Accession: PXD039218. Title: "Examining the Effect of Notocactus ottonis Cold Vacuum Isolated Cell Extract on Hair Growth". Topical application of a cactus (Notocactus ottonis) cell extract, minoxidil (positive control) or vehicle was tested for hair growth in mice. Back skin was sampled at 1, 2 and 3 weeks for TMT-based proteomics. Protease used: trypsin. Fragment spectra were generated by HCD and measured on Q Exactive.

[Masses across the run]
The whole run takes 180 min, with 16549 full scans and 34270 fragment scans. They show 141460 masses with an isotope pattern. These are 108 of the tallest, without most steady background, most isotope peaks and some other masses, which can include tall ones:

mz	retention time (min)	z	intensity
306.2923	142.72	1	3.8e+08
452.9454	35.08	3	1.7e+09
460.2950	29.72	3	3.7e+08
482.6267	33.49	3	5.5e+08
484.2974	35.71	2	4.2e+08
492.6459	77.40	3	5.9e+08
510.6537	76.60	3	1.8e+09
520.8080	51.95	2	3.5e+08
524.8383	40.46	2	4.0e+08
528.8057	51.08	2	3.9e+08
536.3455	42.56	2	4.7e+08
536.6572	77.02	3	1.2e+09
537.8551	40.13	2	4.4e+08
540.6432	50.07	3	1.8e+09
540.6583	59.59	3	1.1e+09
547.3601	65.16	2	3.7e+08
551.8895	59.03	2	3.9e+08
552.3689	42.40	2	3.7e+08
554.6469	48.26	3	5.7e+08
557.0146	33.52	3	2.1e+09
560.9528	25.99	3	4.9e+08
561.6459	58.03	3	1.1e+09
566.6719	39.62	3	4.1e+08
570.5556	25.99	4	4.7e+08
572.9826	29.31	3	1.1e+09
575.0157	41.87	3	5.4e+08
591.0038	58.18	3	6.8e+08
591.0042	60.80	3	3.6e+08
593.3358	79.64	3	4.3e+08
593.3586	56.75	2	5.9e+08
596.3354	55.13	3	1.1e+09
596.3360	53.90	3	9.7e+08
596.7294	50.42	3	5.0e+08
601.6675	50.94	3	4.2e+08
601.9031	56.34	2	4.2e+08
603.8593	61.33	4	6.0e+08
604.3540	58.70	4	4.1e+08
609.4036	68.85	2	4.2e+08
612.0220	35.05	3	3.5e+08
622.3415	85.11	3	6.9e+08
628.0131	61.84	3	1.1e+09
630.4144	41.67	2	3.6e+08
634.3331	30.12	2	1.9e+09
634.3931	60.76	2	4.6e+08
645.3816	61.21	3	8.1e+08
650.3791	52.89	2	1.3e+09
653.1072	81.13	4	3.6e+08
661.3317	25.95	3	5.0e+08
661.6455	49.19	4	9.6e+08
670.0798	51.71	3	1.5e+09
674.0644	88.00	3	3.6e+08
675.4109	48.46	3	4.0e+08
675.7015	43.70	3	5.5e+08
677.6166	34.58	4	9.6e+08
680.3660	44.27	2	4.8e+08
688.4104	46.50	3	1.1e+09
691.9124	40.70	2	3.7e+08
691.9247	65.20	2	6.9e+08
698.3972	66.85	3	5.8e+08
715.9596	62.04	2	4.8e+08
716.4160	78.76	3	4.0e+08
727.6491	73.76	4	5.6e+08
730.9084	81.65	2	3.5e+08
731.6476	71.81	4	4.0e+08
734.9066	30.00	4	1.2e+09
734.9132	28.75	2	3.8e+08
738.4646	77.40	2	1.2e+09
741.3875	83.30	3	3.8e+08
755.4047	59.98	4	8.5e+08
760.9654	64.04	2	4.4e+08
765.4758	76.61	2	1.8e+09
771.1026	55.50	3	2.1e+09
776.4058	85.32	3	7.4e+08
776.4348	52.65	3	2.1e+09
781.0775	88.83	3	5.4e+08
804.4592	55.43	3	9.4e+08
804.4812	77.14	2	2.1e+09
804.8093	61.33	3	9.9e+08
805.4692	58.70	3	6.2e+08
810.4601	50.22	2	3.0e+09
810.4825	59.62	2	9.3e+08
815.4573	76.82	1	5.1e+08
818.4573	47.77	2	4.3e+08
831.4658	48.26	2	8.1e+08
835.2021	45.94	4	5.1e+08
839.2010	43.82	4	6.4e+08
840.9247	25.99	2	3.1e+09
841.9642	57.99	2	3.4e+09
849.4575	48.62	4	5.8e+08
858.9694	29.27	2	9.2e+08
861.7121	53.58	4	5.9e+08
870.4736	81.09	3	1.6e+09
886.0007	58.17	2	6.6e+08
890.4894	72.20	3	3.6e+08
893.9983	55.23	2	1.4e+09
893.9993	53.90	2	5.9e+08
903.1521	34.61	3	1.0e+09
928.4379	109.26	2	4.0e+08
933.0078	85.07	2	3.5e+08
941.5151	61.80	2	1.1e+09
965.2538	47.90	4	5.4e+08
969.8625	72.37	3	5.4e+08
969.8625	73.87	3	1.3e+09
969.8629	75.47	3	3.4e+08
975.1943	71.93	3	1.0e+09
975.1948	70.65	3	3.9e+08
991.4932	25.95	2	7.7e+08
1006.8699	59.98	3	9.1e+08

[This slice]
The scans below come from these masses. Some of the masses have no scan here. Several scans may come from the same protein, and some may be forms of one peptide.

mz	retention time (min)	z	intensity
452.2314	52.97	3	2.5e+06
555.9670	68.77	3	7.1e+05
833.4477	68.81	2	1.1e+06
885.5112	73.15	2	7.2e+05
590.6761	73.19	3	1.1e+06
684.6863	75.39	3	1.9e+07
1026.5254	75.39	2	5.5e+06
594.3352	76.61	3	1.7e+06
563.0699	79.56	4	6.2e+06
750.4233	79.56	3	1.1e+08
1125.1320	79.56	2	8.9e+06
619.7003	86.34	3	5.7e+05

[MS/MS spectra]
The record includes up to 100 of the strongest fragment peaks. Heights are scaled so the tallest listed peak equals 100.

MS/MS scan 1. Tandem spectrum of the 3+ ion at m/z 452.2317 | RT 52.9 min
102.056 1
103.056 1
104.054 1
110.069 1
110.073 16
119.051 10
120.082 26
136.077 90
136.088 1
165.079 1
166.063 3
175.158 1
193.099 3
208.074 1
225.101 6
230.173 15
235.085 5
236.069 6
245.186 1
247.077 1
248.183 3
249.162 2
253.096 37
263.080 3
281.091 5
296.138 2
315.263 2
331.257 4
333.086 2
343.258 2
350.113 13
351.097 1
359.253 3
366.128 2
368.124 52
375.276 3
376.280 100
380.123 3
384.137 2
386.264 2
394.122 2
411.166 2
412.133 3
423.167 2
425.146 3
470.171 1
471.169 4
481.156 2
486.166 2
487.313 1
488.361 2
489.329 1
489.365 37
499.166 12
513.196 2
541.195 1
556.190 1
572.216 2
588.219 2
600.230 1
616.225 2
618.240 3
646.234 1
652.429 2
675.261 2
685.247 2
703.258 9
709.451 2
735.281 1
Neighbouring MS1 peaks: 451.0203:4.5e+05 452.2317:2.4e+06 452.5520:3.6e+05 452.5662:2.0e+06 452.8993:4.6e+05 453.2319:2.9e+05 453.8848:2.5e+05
Fragment assignments:
376.28,y1
489.37,y2
245.19,y2++
652.43,y3
709.45,y4
253.10,b2
368.12,b3
499.17,b4
646.23,b5
703.26,b6
359.25,y1-NH3
235.09,b2-H2O
350.11,b3-H2O
481.16,b4-H2O
685.25,b6-H2O
225.10,a2
471.17,a4
618.24,a5
675.26,a6
247.08,int(DM)
384.14,int(HDM)
104.05,immonium M
110.07,immonium H
120.08,immonium F
136.08,immonium Y
230.17,cleaved tag
ID: DHDMFGYIK[+229.1629] (confident)

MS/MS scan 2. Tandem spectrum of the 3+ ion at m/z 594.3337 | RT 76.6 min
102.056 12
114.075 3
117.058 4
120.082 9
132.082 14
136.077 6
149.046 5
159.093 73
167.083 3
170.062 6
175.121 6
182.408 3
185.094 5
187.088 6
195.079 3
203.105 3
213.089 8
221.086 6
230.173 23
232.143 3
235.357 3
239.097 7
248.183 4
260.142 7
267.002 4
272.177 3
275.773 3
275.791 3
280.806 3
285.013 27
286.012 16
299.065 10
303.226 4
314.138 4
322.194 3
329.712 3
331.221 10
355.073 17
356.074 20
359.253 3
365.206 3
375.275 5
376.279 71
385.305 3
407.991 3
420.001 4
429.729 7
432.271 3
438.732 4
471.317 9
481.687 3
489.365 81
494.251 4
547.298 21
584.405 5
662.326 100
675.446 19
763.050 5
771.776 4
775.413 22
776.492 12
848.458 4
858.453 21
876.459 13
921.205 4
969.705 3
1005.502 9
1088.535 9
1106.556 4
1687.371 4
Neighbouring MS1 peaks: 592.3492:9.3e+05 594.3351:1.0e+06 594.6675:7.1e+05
Fragment assignments:
376.28,y1
489.37,y2
675.45,y3
776.49,y4
331.22,b1
432.27,b2
547.30,b3
662.33,b4
775.41,b5
876.46,b6
1005.50,b7
1106.56,b8
359.25,y1-NH3
329.71,y3-NH3++
858.45,b6-H2O
1088.54,b8-H2O
303.23,a1
102.06,immonium E
159.09,immonium W
230.17,cleaved tag
ID: [+229.1629]-TTDDLTETWLK[+229.1629] (confident)

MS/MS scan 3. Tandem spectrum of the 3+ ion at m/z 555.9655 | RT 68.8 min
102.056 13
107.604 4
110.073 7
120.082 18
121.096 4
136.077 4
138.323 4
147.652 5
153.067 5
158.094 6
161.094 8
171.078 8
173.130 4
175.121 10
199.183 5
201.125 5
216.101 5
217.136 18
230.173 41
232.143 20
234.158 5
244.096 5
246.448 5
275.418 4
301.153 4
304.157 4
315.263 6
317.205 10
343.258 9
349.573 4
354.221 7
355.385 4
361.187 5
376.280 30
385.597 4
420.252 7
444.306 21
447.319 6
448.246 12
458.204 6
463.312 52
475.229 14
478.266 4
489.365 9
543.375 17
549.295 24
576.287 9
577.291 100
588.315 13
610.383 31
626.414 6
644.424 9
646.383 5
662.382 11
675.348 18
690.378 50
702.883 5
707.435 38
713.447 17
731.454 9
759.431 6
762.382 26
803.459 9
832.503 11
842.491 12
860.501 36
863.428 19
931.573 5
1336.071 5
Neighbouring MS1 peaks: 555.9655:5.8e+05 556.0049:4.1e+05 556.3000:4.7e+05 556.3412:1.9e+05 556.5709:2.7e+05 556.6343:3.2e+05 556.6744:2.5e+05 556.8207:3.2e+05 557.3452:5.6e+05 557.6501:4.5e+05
Fragment assignments:
175.12,y1
232.14,y2
361.19,y3
475.23,y4
588.32,y5
675.35,y6
762.38,y7
863.43,y8
317.21,b1
448.25,b2
577.29,b3
690.38,b4
803.46,b5
158.09,y1-NH3
458.20,y4-NH3
420.25,a2
549.30,a3
662.38,a4
102.06,immonium E
230.17,cleaved tag
ID: [+229.1629]-SMELLTSSLNEGR (confident)
Probably co-isolated: [+229.1629]-ITVTSEVPFSK[+229.1629], charge 3, m/z 556.01; its peaks: y1 376.28, b2 444.31, y2 463.31, b3 543.38, y3 610.38, b4 644.42, y4 707.44, b5 731.45, b6 860.50

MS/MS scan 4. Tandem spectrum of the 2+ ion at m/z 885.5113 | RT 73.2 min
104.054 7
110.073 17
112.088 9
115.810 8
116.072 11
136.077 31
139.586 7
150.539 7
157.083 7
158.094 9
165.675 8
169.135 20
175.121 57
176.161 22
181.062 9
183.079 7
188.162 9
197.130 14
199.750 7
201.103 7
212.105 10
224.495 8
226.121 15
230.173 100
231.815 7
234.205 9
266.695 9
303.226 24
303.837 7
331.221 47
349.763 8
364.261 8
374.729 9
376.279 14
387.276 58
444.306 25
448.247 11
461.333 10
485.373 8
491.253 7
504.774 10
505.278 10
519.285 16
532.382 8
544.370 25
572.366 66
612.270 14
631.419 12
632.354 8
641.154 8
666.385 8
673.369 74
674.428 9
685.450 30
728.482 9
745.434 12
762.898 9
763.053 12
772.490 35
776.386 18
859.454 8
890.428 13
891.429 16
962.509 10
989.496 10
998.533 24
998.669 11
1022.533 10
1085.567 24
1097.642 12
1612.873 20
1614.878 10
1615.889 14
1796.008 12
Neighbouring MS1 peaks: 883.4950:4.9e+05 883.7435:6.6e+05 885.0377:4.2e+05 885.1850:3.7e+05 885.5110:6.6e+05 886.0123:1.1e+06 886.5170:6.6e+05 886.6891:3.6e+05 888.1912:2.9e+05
Fragment assignments:
175.12,y1
387.28,y3
673.37,y6
998.53,y9
1085.57,y10
331.22,b1
444.31,b2
572.37,b3
685.45,b4
772.49,b5
1097.64,b8
158.09,y1-NH3
491.25,y9-NH3++
303.23,a1
544.37,a3
612.27,int(PLDNGD)
112.09,immonium R-NH3
230.17,cleaved tag
ID: [+229.1629]-TLQISPLDNGDLVR (confident)

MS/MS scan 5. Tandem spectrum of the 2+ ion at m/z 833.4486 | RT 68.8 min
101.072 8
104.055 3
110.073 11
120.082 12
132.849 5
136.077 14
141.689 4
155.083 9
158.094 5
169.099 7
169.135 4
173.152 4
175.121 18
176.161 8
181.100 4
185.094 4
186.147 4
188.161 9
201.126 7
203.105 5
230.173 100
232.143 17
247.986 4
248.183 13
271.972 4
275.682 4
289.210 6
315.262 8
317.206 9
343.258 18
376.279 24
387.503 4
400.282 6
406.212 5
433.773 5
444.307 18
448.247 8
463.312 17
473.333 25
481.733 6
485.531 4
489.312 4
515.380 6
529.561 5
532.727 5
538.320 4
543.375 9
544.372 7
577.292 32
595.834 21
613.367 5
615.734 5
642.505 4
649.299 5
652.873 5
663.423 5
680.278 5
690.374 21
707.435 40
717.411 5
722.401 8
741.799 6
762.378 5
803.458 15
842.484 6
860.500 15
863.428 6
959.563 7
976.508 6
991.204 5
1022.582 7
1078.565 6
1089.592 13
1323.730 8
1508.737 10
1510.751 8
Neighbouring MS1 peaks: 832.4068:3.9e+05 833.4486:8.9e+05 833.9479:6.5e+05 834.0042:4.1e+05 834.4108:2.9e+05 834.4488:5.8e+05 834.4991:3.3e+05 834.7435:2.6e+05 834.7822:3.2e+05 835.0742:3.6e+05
Same neutral mass as scan 3, in a different charge state and at about the same time. Recurring here: scan 3's b2, b3, b4, b5, y1, y2, y7 and y8.
Fragment assignments:
175.12,y1
232.14,y2
762.38,y7
863.43,y8
976.51,y9
1089.59,y10
317.21,b1
448.25,b2
577.29,b3
690.37,b4
803.46,b5
1078.57,b8
158.09,y1-NH3
289.21,a1
104.06,immonium M
230.17,cleaved tag
ID: [+229.1629]-SMELLTSSLNEGR (confident)
Probably co-isolated: [+229.1629]-ITVTSEVPFSK[+229.1629], charge 2, m/z 833.50; its peaks: y1 376.28, b2 444.31, y2 463.31, b3 543.38, y4 707.44, b6 860.50, b7 959.56, y7 1022.58

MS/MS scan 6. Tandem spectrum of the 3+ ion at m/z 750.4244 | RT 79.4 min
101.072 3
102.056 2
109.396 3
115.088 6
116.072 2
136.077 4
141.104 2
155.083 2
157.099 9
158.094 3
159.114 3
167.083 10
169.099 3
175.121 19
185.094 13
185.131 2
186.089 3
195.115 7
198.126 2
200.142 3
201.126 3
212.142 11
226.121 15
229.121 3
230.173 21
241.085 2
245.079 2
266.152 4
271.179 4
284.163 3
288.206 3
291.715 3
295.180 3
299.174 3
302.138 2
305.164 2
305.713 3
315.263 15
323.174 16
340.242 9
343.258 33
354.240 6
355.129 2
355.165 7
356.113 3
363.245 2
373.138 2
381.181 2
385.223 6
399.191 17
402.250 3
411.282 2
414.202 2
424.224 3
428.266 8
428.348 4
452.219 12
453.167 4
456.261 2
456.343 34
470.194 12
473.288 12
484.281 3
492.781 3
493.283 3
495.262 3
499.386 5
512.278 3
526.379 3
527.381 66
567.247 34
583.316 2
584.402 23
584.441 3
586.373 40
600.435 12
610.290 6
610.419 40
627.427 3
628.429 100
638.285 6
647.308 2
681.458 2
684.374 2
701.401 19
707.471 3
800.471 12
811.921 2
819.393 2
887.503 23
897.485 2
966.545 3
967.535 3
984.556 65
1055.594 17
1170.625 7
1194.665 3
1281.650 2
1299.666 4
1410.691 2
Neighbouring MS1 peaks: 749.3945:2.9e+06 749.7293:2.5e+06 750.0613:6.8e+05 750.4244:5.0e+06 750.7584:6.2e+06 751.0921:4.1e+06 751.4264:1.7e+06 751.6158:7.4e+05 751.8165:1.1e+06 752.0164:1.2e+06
Fragment assignments:
175.12,y1
288.21,y2
402.25,y3
473.29,y4
586.37,y5
701.40,y6
800.47,y7
887.50,y8
984.56,y9
492.78,y9++
1055.59,y10
1170.63,y11
1299.67,y12
343.26,b1
456.34,b2
527.38,b3
628.43,b4
1194.67,b9
158.09,y1-NH3
271.18,y2-NH3
385.22,y3-NH3
456.26,y4-NH3
684.37,y6-NH3
966.55,y9-H2O
967.54,y9-NH3
1281.65,y12-H2O
1410.69,y13-NH3
610.42,b4-H2O
707.47,b5-H2O
315.26,a1
428.35,a2
499.39,a3
600.44,a4
141.10,int(AP-CO)
157.10,int(PS-CO)
167.08,int(PS-H2O)
169.10,int(AP)
185.09,int(PS)
185.13,int(LA)
186.09,int(AN)
195.12,int(PP)
198.13,int(PQ-CO)
201.13,int(DI-CO)
226.12,int(PQ)
229.12,int(DI)
245.08,int(ED)
266.15,int(PSV-H2O)
284.16,int(PSV)
299.17,int(IAN)
302.14,int(SVD)
323.17,int(PPQ)
355.13,int(QED-H2O)
355.17,int(PQE)
373.14,int(QED)
399.19,int(PSVD)
414.20,int(DIAN)
424.22,int(TPPQ)
452.22,int(PPQE)
470.19,int(PQED)
512.28,int(PSVDI)
567.25,int(PPQED)
583.32,int(PSVDIA)
638.29,int(PPQEDA)
101.07,immonium Q
102.06,immonium E
230.17,cleaved tag
493.28,y9++ M+1
ID: [+229.1629]-ILATPPQEDAPSVDIANIR (confident)

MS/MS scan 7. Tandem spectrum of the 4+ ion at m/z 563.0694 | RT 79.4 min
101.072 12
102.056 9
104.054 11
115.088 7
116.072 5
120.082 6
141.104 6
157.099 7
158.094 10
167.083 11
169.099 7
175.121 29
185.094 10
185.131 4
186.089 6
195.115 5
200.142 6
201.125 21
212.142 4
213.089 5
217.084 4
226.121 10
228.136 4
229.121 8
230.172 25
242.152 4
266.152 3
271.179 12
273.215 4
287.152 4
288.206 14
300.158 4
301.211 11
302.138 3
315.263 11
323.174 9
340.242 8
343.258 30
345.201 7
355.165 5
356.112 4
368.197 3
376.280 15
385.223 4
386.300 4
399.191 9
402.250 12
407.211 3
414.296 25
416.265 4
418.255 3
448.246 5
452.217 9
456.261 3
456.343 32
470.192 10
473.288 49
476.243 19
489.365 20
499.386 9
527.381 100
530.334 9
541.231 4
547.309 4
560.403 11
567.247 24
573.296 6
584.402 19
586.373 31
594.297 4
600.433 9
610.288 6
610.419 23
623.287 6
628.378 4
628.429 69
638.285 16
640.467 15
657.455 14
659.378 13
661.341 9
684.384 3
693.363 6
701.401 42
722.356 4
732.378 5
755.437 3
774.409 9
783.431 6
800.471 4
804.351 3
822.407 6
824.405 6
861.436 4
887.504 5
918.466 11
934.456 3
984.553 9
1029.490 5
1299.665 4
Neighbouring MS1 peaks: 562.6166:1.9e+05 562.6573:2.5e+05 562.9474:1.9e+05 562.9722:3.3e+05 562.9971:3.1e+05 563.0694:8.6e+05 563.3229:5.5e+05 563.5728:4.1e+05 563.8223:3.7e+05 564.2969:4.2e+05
Same neutral mass as scan 6, in a different charge state and at about the same time. The peaks in common include that scan's y3, y4, y5, y6, y7, y8, y9 and y12.
Fragment assignments:
175.12,y1
288.21,y2
402.25,y3
473.29,y4
586.37,y5
701.40,y6
800.47,y7
887.50,y8
984.55,y9
1299.67,y12
343.26,b1
456.34,b2
527.38,b3
628.43,b4
158.09,y1-NH3
271.18,y2-NH3
385.22,y3-NH3
456.26,y4-NH3
610.42,b4-H2O
315.26,a1
499.39,a3
600.43,a4
141.10,int(AP-CO)
157.10,int(PS-CO)
167.08,int(PS-H2O)
169.10,int(AP)
185.09,int(PS)
185.13,int(LA)
186.09,int(AN)
195.12,int(PP)
200.14,int(NI-CO)
201.13,int(DI-CO)
226.12,int(PQ)
228.14,int(NI)
229.12,int(DI)
300.16,int(DIA)
302.14,int(SVD)
323.17,int(PPQ)
355.17,int(PQE)
399.19,int(PSVD)
452.22,int(PPQE)
470.19,int(PQED)
541.23,int(PQEDA)
567.25,int(PPQED)
638.29,int(PPQEDA)
101.07,immonium Q
102.06,immonium E
230.17,cleaved tag
ID: [+229.1629]-ILATPPQEDAPSVDIANIR (confident)

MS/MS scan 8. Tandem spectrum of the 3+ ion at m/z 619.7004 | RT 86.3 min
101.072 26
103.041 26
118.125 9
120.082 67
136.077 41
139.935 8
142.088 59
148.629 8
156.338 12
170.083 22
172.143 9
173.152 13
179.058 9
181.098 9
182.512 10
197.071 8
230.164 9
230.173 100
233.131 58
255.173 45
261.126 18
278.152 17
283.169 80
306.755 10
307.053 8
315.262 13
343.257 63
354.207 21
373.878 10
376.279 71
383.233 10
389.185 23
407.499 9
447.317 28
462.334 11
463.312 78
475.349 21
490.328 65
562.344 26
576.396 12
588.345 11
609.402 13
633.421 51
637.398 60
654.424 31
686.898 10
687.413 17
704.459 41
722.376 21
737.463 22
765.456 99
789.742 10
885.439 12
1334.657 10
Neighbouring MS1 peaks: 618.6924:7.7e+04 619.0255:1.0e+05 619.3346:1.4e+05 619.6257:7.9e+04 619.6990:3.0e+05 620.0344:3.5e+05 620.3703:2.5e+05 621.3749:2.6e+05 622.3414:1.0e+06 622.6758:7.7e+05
Fragment assignments:
376.28,y1
463.31,y2
576.40,y3
633.42,y4
704.46,y5
343.26,b1
490.33,b2
637.40,b3
765.46,b4
315.26,a1
462.33,a2
609.40,a3
737.46,a4
233.13,int(PY-CO)
261.13,int(PY)
389.19,int(QPY)
101.07,immonium Q
120.08,immonium F
136.08,immonium Y
230.17,cleaved tag
ID: [+229.1629]-LFFQPYQAGLSK[+229.1629] (confident)

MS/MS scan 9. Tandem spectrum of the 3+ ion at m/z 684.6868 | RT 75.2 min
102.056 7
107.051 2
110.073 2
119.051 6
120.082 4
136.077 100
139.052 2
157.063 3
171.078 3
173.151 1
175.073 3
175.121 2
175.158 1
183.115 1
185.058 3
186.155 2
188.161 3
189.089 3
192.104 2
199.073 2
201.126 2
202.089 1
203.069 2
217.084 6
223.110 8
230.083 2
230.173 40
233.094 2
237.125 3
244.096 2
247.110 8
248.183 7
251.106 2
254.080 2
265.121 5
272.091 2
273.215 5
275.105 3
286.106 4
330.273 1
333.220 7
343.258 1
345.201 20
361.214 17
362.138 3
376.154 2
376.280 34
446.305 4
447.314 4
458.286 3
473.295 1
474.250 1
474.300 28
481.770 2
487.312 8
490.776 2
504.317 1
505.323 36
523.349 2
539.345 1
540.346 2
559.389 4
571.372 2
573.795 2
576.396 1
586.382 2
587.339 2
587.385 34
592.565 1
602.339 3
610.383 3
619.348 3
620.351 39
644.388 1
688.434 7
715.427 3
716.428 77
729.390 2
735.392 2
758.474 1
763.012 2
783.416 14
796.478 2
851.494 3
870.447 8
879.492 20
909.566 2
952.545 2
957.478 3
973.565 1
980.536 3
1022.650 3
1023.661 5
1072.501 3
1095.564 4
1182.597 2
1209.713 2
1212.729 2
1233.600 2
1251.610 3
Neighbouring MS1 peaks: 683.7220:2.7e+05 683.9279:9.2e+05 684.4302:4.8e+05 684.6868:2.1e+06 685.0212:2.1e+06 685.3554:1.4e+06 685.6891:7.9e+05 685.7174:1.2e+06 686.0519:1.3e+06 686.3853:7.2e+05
Fragment assignments:
376.28,y1
505.32,y2
620.35,y3
783.42,y4
870.45,y5
957.48,y6
1072.50,y7
361.21,b1
474.30,b2
587.39,b3
716.43,b4
879.49,b5
980.54,b6
1095.56,b7
1182.60,b8
487.31,y2-H2O
602.34,y3-H2O
333.22,a1
446.31,a2
559.39,a3
688.43,a4
851.49,a5
952.55,a6
157.06,int(SS-H2O)
175.07,int(SS)
185.06,int(DS-H2O)
189.09,int(TD-CO)
199.07,int(TD-H2O)
203.07,int(DS)
217.08,int(TD)
223.11,int(SY-CO)
233.09,int(SY-H2O)
237.13,int(YT-CO)
247.11,int(YT-H2O)
251.11,int(SY)
265.12,int(YT)
102.06,immonium E
136.08,immonium Y
230.17,cleaved tag
ID: [+229.1629]-MLLEYTDSSYDEK[+229.1629] (confident)

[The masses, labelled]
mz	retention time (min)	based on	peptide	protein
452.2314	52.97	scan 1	DHDMFGYIK[+229.1629]	Ndufc2
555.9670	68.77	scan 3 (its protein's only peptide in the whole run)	[+229.1629]-SMELLTSSLNEGR	Efl1 (rests on one peptide)
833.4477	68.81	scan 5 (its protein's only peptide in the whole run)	[+229.1629]-SMELLTSSLNEGR	Efl1 (rests on one peptide)
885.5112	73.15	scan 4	[+229.1629]-TLQISPLDNGDLVR	Ptpn6
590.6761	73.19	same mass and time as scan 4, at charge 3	[+229.1629]-TLQISPLDNGDLVR	Ptpn6
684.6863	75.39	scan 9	[+229.1629]-MLLEYTDSSYDEK[+229.1629]	Gstm1
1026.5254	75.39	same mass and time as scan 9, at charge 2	[+229.1629]-MLLEYTDSSYDEK[+229.1629]	Gstm1
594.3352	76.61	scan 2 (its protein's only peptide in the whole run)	[+229.1629]-TTDDLTETWLK[+229.1629]	Gmfg (rests on one peptide)
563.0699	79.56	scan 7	[+229.1629]-ILATPPQEDAPSVDIANIR	Tkt
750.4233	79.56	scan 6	[+229.1629]-ILATPPQEDAPSVDIANIR	Tkt
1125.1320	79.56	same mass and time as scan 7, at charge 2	[+229.1629]-ILATPPQEDAPSVDIANIR	Tkt
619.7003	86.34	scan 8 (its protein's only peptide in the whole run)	[+229.1629]-LFFQPYQAGLSK[+229.1629]	Uba5 (rests on one peptide)